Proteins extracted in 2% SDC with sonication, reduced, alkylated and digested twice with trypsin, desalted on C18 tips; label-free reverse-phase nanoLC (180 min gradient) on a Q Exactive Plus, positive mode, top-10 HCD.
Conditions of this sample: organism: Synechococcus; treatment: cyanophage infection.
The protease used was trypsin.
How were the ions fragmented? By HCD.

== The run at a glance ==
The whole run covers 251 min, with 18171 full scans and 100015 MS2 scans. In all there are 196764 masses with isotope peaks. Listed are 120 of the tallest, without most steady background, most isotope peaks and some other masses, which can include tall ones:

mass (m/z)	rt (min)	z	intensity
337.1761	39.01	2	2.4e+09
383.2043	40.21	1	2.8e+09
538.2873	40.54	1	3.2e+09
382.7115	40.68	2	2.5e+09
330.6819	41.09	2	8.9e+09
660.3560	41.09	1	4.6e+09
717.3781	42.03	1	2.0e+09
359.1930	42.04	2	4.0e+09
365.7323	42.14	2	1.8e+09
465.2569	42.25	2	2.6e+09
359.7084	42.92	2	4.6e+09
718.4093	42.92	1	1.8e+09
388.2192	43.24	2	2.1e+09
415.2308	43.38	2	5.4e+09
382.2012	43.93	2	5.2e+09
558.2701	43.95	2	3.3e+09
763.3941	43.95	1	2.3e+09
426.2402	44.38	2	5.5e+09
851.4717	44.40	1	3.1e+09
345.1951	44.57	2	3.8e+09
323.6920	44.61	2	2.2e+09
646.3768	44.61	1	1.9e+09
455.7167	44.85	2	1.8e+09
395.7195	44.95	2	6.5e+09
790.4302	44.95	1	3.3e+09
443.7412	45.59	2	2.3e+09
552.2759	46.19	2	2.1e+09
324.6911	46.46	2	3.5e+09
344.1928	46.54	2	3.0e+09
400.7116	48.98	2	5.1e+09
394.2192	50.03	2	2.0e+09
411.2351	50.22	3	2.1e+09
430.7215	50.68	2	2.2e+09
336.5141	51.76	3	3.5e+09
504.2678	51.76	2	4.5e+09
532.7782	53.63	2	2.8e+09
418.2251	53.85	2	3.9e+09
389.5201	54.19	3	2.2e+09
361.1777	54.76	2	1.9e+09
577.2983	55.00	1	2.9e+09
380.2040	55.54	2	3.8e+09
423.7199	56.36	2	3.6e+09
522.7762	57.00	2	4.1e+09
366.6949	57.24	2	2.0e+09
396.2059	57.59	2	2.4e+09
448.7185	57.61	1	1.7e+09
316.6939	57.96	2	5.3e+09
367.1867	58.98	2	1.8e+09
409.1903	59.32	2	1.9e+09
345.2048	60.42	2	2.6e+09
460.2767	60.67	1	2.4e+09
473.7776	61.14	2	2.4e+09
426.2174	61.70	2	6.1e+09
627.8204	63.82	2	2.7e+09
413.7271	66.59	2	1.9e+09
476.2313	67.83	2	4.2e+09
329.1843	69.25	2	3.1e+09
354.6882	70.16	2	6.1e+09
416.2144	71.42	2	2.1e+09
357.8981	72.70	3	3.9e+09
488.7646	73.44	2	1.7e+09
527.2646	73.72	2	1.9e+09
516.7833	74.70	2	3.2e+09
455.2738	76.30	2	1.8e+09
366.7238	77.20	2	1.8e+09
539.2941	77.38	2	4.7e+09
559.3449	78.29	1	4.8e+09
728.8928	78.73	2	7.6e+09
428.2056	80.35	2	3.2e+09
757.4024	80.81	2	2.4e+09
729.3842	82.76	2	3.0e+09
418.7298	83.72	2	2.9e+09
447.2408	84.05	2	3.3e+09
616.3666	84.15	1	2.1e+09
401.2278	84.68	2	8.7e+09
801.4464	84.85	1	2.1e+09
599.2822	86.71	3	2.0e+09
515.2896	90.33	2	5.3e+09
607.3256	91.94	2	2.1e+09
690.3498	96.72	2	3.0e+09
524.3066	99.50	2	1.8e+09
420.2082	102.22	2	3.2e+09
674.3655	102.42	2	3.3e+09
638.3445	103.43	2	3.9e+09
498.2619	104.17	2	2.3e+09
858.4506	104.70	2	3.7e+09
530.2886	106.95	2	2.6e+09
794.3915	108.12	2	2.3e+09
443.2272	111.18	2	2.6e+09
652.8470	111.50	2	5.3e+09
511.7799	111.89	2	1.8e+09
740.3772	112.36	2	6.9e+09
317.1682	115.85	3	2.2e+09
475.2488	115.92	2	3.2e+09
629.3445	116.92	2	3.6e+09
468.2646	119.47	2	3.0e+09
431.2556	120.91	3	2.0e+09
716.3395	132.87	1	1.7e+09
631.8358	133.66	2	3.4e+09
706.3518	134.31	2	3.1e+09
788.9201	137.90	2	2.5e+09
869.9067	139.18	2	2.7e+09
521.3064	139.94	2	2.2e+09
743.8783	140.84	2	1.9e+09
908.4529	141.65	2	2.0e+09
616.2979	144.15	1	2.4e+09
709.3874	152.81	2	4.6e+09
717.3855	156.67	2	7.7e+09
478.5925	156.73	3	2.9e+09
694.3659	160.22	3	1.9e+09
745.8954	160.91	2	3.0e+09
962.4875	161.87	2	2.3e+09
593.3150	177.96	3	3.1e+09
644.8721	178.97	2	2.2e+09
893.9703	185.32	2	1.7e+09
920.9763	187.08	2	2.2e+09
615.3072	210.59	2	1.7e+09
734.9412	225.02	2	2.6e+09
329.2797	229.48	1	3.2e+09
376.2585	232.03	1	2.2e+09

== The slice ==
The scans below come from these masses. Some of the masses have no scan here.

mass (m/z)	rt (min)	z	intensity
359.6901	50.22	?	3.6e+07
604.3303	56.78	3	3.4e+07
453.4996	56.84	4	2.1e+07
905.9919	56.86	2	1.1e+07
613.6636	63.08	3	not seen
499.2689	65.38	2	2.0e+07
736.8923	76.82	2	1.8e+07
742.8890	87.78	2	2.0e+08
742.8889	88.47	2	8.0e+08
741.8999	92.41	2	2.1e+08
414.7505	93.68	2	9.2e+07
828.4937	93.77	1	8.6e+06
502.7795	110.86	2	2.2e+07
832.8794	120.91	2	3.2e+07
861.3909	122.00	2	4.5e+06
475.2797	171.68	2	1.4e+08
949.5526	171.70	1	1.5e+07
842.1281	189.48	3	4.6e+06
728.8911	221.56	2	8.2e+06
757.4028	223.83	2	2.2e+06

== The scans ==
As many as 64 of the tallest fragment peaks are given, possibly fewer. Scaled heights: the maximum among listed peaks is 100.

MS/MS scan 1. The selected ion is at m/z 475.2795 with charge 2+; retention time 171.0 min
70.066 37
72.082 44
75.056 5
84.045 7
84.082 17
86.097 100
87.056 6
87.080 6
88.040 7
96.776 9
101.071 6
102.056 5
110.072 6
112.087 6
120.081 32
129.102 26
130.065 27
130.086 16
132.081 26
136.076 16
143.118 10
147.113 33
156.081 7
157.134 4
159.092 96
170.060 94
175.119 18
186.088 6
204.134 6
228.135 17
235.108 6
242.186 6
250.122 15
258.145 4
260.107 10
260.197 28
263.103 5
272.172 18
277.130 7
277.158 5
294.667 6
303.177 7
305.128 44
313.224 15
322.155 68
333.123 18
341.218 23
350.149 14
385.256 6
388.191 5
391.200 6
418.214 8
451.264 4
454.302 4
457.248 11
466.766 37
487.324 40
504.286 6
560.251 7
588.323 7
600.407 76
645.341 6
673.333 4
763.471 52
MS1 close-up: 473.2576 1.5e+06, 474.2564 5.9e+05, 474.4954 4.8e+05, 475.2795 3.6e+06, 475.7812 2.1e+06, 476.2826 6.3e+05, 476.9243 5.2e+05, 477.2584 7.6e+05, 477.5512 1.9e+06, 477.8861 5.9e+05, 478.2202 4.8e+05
Best match: WYIGGILK
Match confidence: 99%
Competing matches: none
Peak identities:
imm K-17: 84.08
imm L/I: 86.10
y1-18: 129.10
y1-17: 130.09
imm Y: 136.08
y1: 147.11
imm W: 159.09
internal IGG: 228.14
y2-18: 242.19
y2: 260.20
a2: 322.16
internal IGGI: 341.22
b2: 350.15
internal YIGG: 391.20
p-17(2+): 466.77
y5: 487.32
y6: 600.41
y7: 763.47

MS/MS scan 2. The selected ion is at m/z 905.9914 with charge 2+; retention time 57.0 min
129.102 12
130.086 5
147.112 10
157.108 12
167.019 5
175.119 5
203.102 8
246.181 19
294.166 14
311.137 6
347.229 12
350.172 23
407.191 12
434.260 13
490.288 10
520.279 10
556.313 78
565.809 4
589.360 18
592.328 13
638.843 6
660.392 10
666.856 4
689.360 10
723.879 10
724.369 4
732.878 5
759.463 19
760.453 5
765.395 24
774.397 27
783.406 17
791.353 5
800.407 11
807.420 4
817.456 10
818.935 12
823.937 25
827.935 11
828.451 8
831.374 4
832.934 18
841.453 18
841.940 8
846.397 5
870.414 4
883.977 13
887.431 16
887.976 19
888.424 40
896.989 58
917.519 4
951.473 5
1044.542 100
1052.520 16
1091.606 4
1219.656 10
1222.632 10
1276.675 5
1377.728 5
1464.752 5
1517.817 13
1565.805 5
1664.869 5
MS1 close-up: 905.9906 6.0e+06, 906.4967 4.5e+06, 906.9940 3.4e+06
Best match: RHPVVAVTGSSGAGTSTVK
Match confidence: 99%
Competing matches: none
Peak identities:
y1-18: 129.10
y1-17: 130.09
y1: 147.11
y2: 246.18
b2: 294.17
y3: 347.23
y4: 434.26
b4: 490.29
b12-18(2+): 565.81
b5: 589.36
y6: 592.33
b14(2+): 638.84
b6: 660.39
b15(2+): 689.36
b16-18(2+): 723.88
b16-17(2+): 724.37
b16(2+): 732.88
b7: 759.46
b17-18(2+): 774.40
b17(2+): 783.41
y9: 807.42
y18-18(2+): 818.94
b18-18(2+): 823.94
y18(2+): 827.94
b18(2+): 832.93
p-18(2+): 896.99
b9: 917.52
y11: 951.47
y12: 1052.52
b11: 1091.61
b13: 1219.66
y14: 1222.63
b14: 1276.68
b15: 1377.73
b16: 1464.75
y17: 1517.82
b17: 1565.81
b18: 1664.87

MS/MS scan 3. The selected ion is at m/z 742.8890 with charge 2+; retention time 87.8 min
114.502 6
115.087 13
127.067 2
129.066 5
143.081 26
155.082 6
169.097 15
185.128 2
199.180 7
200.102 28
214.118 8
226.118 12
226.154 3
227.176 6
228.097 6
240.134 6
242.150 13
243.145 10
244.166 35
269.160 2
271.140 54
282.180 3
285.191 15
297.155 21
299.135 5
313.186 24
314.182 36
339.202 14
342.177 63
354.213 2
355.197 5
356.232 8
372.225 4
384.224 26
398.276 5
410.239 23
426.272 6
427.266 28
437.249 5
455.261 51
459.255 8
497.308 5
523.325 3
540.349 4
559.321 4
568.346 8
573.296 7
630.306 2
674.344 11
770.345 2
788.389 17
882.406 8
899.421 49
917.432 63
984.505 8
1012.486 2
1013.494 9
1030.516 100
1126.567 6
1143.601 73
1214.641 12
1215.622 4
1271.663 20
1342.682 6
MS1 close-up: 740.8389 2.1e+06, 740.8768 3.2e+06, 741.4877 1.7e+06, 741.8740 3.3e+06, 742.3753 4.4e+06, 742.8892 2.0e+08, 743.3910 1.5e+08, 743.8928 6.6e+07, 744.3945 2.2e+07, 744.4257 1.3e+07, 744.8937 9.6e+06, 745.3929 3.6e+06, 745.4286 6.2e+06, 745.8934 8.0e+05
Best match: AAAGALIT(fo)NTNSQPK
Match confidence: 90%
Competing matches: none
Peak identities:
a2: 115.09
internal AG: 129.07
b2: 143.08
internal AL: 185.13
internal LI-28: 199.18
internal AAG: 200.10
b3: 214.12
internal QP: 226.12
y2-18: 226.15
internal LI: 227.18
internal GAL: 242.15
a4: 243.15
y2: 244.17
b4: 271.14
internal AGAL: 313.19
a5: 314.18
b5: 342.18
y3-18: 354.21
y3-17: 355.20
y3: 372.23
a6: 427.27
b6-18: 437.25
b6: 455.26
y4: 459.26
a7: 540.35
b7: 568.35
y5: 573.30
y6: 674.34
y7: 788.39
y8-18: 899.42
y8: 917.43
y9-17: 1013.49
y9: 1030.52
y10-17: 1126.57
y10: 1143.60
y11: 1214.64
y12: 1271.66

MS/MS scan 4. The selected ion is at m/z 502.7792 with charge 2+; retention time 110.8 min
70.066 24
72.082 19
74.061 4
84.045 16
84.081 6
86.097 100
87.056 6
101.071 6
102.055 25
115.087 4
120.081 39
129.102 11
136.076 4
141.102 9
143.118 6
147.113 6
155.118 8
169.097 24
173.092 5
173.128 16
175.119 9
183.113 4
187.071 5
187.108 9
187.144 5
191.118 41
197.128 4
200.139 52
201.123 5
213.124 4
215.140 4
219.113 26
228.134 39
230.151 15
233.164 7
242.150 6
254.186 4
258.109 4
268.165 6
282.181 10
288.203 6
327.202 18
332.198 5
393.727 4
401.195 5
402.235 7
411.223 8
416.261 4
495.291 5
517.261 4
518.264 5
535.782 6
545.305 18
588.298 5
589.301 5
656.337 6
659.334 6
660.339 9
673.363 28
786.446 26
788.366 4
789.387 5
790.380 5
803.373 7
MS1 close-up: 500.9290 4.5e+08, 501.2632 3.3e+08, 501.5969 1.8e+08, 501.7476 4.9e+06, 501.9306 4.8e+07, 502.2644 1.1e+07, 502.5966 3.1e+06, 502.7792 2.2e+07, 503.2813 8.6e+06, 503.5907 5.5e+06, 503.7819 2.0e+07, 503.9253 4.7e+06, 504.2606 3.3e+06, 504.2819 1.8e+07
Best match: AFLQEQLR
Match confidence: 99%
Competing matches: none
Peak identities:
imm E-18: 84.05
imm L/I: 86.10
imm Q: 101.07
imm E: 102.06
imm F: 120.08
y1: 175.12
a2: 191.12
b2: 219.11
y2: 288.20
b3: 332.20
y6(2+): 393.73
y3: 416.26
internal FLQE: 518.26
y4: 545.31
b5: 589.30
y5-17: 656.34
y5: 673.36
y6: 786.45

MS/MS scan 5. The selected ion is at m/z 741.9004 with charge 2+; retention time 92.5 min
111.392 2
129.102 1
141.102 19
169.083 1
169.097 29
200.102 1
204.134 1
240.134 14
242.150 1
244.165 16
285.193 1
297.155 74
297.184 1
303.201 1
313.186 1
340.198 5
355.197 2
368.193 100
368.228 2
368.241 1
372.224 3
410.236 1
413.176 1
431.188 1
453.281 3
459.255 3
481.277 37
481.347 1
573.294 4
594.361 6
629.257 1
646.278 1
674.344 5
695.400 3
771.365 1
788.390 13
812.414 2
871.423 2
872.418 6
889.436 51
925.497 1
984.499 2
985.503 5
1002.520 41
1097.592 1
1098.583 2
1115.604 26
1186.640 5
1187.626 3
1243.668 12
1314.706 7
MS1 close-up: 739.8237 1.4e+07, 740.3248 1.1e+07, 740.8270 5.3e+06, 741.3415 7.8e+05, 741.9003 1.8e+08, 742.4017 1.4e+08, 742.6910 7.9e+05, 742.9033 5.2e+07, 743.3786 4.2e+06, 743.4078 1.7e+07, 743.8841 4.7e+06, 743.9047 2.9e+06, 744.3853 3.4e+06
Against scan 3, the neutral mass is about 1.98 Da lighter. Shared peaks include that scan's y2, y3, y4, y5, y6 and y7.
Best match: (+26)-AAAGALITNTNSQPK
Match confidence: 90%
Competing matches: none
Peak identities:
y1-18: 129.10
a2: 141.10
b2: 169.10
internal AAG: 200.10
b3: 240.13
internal GAL: 242.15
y2: 244.17
b4: 297.16
internal AGAL: 313.19
a5: 340.20
y3-17: 355.20
b5: 368.19
y3: 372.22
internal TNTN: 431.19
a6: 453.28
y4: 459.26
b6: 481.28
y5: 573.29
b7: 594.36
y6: 674.34
y7-17: 771.37
y7: 788.39
y8-18: 871.42
y8-17: 872.42
y8: 889.44
y9-17: 985.50
y9: 1002.52
y10-18: 1097.59
y10-17: 1098.58
y10: 1115.60
y11: 1186.64
y12: 1243.67
y13: 1314.71

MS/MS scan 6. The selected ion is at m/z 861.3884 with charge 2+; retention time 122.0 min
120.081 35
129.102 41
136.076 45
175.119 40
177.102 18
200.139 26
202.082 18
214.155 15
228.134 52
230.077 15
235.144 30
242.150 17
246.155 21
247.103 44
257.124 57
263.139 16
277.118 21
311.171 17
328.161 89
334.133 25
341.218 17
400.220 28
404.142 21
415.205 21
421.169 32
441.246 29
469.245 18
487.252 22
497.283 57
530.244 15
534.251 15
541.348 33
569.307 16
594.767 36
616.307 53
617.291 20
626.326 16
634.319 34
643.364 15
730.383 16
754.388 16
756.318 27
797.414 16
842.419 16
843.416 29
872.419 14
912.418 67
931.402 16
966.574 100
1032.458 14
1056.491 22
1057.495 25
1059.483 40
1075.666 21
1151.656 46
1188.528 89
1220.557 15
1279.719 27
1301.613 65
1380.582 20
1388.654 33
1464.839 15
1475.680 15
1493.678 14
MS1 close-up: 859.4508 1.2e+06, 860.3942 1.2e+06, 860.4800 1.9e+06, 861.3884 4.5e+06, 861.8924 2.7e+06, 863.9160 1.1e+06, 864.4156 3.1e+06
Best match: (cam)-SNRPEDGVFEISSNN
Match confidence: 40%
Competing matches: none
Peak identities:
imm F: 120.08
y2-17: 230.08
y2: 247.10
y3: 334.13
y4-17: 404.14
b3: 415.21
y4: 421.17
b9(2+): 530.24
y5: 534.25
b10(2+): 594.77
b8: 912.42
b9: 1059.48
b10: 1188.53
b11: 1301.61
b12: 1388.65
b13: 1475.68

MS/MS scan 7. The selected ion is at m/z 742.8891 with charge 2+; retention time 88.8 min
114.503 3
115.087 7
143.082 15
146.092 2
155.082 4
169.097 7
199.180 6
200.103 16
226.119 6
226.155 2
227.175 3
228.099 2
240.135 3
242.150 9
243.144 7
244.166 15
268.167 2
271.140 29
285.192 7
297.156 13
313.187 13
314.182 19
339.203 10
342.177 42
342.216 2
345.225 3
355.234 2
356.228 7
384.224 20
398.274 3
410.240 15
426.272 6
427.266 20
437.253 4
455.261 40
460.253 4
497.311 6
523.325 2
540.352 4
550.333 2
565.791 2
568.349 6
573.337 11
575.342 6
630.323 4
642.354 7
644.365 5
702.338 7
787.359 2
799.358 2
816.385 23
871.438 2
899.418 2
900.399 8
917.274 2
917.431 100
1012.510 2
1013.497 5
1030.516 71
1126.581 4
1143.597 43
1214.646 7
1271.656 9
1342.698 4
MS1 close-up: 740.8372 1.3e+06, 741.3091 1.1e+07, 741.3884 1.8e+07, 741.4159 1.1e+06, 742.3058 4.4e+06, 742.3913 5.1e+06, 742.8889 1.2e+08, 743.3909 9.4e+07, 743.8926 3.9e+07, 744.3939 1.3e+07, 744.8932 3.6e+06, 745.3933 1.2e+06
The same precursor as scan 3. A modification may sit on another residue here, which would move the fragments between the two sites. Recurring here: scan 3's b6, b7, y2, y8, y9, y10, y11 and y12.
Best match: AAAGALITNTNS(fo)QPK
Match confidence: 55%
Competing matches: AAAGALITNT(fo)NSQPK (30%)
Positional isomers that this scan does not fully resolve.
Peak identities for the first candidate:
a2: 115.09
b2: 143.08
internal LI-28: 199.18
internal AAG: 200.10
internal QP: 226.12
y2-18: 226.16
internal LI: 227.18
internal GAL: 242.15
a4: 243.14
y2: 244.17
b4: 271.14
internal AGAL: 313.19
a5: 314.18
b5: 342.18
internal GALI: 355.23
a6: 427.27
b6-18: 437.25
b6: 455.26
a7: 540.35
b7-18: 550.33
b7: 568.35
y6: 702.34
y7-17: 799.36
y7: 816.39
y8-18: 899.42
y8-17: 900.40
y8: 917.43
y9-18: 1012.51
y9-17: 1013.50
y9: 1030.52
y10-17: 1126.58
y10: 1143.60
y11: 1214.65
y12: 1271.66
y13: 1342.70

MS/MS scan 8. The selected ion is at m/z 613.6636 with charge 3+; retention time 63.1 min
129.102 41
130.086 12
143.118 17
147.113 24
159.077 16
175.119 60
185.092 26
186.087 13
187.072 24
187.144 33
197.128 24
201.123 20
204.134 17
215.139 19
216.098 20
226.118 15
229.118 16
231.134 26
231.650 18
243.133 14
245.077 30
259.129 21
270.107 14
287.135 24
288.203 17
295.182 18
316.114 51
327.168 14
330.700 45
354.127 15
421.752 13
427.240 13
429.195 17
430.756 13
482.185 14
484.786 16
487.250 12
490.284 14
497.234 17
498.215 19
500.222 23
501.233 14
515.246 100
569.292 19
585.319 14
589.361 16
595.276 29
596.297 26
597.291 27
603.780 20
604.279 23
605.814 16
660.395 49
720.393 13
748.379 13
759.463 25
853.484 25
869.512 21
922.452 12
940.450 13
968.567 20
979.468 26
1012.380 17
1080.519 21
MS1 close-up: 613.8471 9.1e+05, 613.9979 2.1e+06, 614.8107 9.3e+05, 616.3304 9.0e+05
Best match: RHPVVAVTGS(fo)SGAGTSTVK
Match confidence: 10%
Competing matches: RHPVVAVTGSS(fo)GAGTSTVK (10%); RHPVVAVTGSSGAGTS(fo)TVK (10%); RHPVVAVTGSSGAGTST(fo)VK (5%)
Positional isomers that this scan does not fully resolve.
Peak identities for the first candidate:
y1-18: 129.10
y1-17: 130.09
y1: 147.11
internal GAG: 186.09
internal SGA: 216.10
internal GAGT: 287.14
b5(2+): 295.18
b6(2+): 330.70
b8-18(2+): 421.75
b8(2+): 430.76
b4: 490.28
b5: 589.36
b6: 660.40
y8: 720.39
b7: 759.46
y10: 922.45
y11: 979.47
y12: 1080.52

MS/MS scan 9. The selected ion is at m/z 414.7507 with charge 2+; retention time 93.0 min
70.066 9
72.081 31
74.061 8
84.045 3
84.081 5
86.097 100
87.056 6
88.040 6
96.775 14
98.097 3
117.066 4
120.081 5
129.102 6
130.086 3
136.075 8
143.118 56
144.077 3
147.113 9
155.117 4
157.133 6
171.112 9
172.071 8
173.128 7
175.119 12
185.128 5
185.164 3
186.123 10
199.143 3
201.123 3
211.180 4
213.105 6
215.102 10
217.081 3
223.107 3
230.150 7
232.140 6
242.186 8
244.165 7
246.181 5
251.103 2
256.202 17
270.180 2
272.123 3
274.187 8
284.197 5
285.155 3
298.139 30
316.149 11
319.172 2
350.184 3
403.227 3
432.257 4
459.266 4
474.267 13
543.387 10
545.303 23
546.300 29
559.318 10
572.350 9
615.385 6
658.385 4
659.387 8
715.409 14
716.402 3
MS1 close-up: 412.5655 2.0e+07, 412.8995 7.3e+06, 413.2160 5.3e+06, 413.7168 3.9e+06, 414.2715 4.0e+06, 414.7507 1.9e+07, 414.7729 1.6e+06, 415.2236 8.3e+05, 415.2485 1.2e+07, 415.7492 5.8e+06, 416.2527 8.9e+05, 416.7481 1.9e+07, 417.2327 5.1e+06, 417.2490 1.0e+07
Best match: LGLAAEVR
Match confidence: 99%
Competing matches: none
Peak identities:
imm V: 72.08
imm E-18: 84.05
imm L/I: 86.10
a2: 143.12
internal LA-28: 157.13
b2: 171.11
y1: 175.12
internal LA: 185.13
a3: 256.20
internal AAE: 272.12
y2: 274.19
b3: 284.20
y3: 403.23
y4: 474.27
y5: 545.30
y6: 658.39
y7: 715.41

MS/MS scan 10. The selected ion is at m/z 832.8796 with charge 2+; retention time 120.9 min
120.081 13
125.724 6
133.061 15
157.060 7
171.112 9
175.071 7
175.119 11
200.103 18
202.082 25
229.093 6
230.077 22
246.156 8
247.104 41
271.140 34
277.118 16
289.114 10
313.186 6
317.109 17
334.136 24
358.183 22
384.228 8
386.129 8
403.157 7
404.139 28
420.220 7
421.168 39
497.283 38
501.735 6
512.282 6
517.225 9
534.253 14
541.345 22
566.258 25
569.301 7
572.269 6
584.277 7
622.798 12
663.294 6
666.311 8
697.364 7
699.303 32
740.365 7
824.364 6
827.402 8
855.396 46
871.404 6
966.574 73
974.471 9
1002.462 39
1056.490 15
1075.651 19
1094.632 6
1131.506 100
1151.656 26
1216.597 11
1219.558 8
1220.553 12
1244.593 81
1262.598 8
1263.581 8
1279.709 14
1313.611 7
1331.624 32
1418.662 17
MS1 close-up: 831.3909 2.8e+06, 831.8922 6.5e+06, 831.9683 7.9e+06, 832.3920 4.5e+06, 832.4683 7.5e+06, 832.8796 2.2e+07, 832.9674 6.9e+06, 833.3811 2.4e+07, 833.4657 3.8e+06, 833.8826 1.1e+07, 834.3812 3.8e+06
Best match: SNRPEDGVFEISSNN
Match confidence: 99%
Competing matches: none
Peak identities:
imm F: 120.08
y1: 133.06
internal SS-18: 157.06
internal SS: 175.07
b2: 202.08
y2-18: 229.09
y2-17: 230.08
y2: 247.10
internal FE: 277.12
internal SSN: 289.11
y3-17: 317.11
y3: 334.14
b3: 358.18
y4-18: 403.16
y4-17: 404.14
y4: 421.17
b9(2+): 501.74
y5-17: 517.23
y5: 534.25
b10(2+): 566.26
b5: 584.28
b11(2+): 622.80
y6: 663.29
b12(2+): 666.31
b6: 699.30
p-17(2+): 824.36
a8: 827.40
b8: 855.40
a9: 974.47
b9: 1002.46
b10: 1131.51
a11: 1216.60
b11: 1244.59
b12-18: 1313.61
b12: 1331.62
b13: 1418.66
Likely co-fragmented peptide: AQALQGQPSQLPVVAR (2+), giving y1 175.12, b2 200.10, y2 246.16, b3 271.14, b5 512.28, y5 541.35, b6 569.30, b7 697.36, y9 966.57, y10 1094.63, y11 1151.66, y12 1279.71

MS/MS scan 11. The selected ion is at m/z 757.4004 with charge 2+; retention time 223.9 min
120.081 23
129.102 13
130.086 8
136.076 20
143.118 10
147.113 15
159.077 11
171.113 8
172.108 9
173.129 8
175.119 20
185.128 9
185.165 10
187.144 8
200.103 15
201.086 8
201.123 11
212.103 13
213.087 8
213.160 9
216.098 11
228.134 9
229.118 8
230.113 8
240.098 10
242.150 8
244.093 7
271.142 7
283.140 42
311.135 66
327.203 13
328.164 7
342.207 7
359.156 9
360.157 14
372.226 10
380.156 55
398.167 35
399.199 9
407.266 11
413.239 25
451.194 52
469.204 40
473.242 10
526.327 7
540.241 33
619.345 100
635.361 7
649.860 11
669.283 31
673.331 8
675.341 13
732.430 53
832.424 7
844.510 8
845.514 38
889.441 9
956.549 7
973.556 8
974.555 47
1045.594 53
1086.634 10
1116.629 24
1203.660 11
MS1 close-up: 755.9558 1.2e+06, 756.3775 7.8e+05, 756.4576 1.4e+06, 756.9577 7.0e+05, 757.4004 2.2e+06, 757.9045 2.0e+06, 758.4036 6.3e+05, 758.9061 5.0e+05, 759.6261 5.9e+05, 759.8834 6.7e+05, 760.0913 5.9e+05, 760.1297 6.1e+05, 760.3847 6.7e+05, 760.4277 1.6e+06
Best match: (cam)-AAAGALITNTNSQPK
Match confidence: 35%
Competing matches: none
Peak identities:
y1-18: 129.10
y1-17: 130.09
y1: 147.11
a2: 172.11
b2: 200.10
b3: 271.14
b4: 328.16
y3: 372.23
b5: 399.20
y8: 889.44

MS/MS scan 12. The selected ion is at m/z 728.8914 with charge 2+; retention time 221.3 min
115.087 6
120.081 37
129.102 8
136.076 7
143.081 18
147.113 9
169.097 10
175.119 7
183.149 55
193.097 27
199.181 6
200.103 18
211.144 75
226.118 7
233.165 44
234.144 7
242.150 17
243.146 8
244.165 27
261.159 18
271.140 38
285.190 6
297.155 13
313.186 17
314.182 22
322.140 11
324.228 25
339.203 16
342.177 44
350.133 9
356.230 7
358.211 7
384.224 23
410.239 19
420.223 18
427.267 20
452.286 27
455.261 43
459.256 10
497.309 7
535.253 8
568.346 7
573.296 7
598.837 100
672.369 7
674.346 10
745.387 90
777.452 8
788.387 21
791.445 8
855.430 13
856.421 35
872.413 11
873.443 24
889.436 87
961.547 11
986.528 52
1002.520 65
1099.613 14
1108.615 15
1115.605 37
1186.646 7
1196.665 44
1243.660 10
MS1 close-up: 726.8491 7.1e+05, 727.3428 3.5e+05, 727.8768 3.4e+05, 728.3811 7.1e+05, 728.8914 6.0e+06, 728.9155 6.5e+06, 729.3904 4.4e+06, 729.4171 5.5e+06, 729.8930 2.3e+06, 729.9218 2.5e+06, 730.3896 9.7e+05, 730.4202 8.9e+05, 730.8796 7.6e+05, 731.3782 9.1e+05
Relative to scan 5, this peptide measures about 26.02 Da lighter. Recurring here: scan 5's y5, y6, y7, y8, y9, y10, y11 and y12. Moved by the same mass: that scan's b2 to 143.08, b4 to 271.14, b5 to 342.18, b6 to 455.26, b7 to 568.35.
Best match: AAAGALITNTNSQPK
Match confidence: 99%
Competing matches: none
Peak identities:
a2: 115.09
y1-18: 129.10
b2: 143.08
y1: 147.11
internal AAG: 200.10
internal GAL: 242.15
a4: 243.15
y2: 244.17
b4: 271.14
internal AGAL: 313.19
a5: 314.18
b5: 342.18
a6: 427.27
b6: 455.26
y4: 459.26
b7: 568.35
y5: 573.30
y6: 674.35
y7: 788.39
y8-17: 872.41
y8: 889.44
y9: 1002.52
y10: 1115.61
y11: 1186.65
y12: 1243.66
Likely co-fragmented peptide: LFPLIQPLDWSK (2+), giving y2 234.14, b2 261.16, b3 358.21, y3 420.22, y4 535.25, y6 745.39, y7 873.44, y8 986.53, y9 1099.61, y10 1196.67

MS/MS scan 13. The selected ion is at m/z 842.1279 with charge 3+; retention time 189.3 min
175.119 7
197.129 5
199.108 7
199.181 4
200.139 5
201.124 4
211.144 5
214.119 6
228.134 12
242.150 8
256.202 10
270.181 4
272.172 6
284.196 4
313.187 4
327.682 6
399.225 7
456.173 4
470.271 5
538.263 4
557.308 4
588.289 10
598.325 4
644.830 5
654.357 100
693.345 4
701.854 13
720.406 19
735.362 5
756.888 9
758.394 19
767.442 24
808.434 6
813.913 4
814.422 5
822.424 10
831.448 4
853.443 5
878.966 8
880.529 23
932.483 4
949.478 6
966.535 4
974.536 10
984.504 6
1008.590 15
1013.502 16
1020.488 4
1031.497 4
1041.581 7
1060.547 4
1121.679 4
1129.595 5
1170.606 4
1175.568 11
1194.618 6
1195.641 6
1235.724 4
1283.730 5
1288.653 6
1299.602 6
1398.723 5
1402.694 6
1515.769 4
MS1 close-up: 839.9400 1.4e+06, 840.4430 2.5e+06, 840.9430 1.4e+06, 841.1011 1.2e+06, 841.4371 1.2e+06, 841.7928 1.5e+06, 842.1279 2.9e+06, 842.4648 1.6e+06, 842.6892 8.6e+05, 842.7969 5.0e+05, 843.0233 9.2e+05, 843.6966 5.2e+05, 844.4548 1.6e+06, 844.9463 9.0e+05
Best match: VQLHLEPDQDLNLQLIPSPTPR as its M+1 isotope
Match confidence: 99%
Competing matches: none
Peak identities:
y1: 175.12
internal PT: 199.11
a2: 200.14
internal IP: 211.14
b2: 228.13
internal QL: 242.15
y2: 272.17
y6(2+): 327.68
internal PDQD: 456.17
y4: 470.27
y5: 557.31
b10(2+): 588.29
b11(2+): 644.83
y6: 654.36
b12-17(2+): 693.35
b12(2+): 701.85
b6: 720.41
b13(2+): 758.39
y7: 767.44
b14-17(2+): 813.91
b14-17(2+) isotope: 814.42
b14(2+): 822.42
b15(2+): 878.97
y8: 880.53
b8: 932.48
y9: 1008.59
b9: 1060.55
y10: 1121.68
b10: 1175.57
b11: 1288.65
b12: 1402.69
b13: 1515.77

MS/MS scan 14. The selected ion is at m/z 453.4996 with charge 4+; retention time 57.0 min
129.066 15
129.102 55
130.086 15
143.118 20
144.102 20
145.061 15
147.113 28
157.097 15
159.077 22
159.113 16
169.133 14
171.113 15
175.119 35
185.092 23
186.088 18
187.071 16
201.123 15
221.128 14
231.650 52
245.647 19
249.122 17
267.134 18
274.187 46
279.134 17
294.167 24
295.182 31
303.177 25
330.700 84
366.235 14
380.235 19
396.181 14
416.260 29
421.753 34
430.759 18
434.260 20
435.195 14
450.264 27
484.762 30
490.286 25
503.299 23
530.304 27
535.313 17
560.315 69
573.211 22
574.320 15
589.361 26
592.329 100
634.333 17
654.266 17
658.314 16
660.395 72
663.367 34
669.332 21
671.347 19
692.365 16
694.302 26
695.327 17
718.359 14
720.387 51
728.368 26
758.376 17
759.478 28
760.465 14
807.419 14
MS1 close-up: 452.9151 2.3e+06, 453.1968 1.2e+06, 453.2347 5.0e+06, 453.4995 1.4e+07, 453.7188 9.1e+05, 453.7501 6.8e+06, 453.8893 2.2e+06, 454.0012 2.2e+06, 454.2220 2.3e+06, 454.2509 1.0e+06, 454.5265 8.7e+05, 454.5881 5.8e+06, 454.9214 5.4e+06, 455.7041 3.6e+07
The same neutral mass as scan 2, in a different charge state and at about the same time. The peaks in common include scan 2's b2, b4, b5, b6, y1, y4, y6 and y9.
Best match: RHPVVAVTGSSGAGTSTVK
Match confidence: 99%
Competing matches: none
Peak identities:
internal GA: 129.07
y1-18: 129.10
y1-17: 130.09
internal VA-28: 143.12
internal GS: 145.06
y1: 147.11
internal TG: 159.08
internal VA: 171.11
internal GAG: 186.09
internal VT: 201.12
b4(2+): 245.65
b2: 294.17
b5(2+): 295.18
b6(2+): 330.70
b7(2+): 380.24
b8-18(2+): 421.75
b8(2+): 430.76
y4: 434.26
b9-18(2+): 450.26
b4: 490.29
y5: 535.31
y6-18: 574.32
b5: 589.36
y6: 592.33
b6: 660.40
y7: 663.37
y8: 720.39
y9: 807.42

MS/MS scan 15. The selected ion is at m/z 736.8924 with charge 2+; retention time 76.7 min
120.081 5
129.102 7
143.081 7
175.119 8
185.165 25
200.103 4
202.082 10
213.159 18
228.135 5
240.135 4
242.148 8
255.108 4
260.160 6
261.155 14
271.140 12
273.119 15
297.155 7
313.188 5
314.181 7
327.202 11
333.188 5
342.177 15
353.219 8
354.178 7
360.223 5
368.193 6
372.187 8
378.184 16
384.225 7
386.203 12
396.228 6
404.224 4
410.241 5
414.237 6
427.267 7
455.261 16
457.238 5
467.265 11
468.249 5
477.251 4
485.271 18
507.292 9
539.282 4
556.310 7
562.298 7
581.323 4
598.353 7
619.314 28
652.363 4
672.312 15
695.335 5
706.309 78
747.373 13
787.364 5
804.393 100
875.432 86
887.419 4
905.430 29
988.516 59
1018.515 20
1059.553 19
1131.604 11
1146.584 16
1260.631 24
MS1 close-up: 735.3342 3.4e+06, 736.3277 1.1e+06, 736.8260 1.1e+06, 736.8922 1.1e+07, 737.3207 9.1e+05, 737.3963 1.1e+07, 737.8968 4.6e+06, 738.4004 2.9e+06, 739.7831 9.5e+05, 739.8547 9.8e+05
Against scan 12, the neutral mass is about 16.00 Da heavier. The peaks in common include that scan's b2, b4, b5 and b6. Moved by the same mass: that scan's y2 to 260.16, y8 to 905.43, y9 to 1018.52, y10 to 1131.60.
Best match: AAAGALITNTNSQP(ox)K
Match confidence: 75%
Competing matches: none
Peak identities:
y1-18: 129.10
b2: 143.08
internal AAG: 200.10
y2-18: 242.15
y2: 260.16
b4: 271.14
internal AGAL: 313.19
a5: 314.18
b5: 342.18
a6: 427.27
b6: 455.26
y4-18: 457.24
y7-17: 787.36
y8-18: 887.42
y8: 905.43
y9: 1018.52
y10: 1131.60

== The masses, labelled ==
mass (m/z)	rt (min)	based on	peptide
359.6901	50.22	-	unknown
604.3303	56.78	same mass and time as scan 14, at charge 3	RHPVVAVTGSSGAGTSTVK
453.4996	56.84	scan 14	RHPVVAVTGSSGAGTSTVK
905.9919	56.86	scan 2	RHPVVAVTGSSGAGTSTVK
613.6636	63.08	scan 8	RHPVVAVTGS(fo)SGAGTSTVK (only a guess)
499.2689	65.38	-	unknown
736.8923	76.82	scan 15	AAAGALITNTNSQP(ox)K (uncertain)
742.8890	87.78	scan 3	AAAGALIT(fo)NTNSQPK
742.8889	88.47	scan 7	AAAGALITNTNS(fo)QPK (site uncertain)
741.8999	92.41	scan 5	(+26)-AAAGALITNTNSQPK
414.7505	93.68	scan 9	LGLAAEVR
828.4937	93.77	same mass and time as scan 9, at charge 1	LGLAAEVR
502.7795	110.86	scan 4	AFLQEQLR
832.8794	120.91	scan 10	SNRPEDGVFEISSNN
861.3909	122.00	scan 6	(cam)-SNRPEDGVFEISSNN (only a guess)
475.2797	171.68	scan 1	WYIGGILK
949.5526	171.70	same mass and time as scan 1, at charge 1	WYIGGILK
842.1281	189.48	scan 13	VQLHLEPDQDLNLQLIPSPTPR as its M+1 isotope
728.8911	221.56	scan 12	AAAGALITNTNSQPK
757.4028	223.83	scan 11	(cam)-AAAGALITNTNSQPK (only a guess)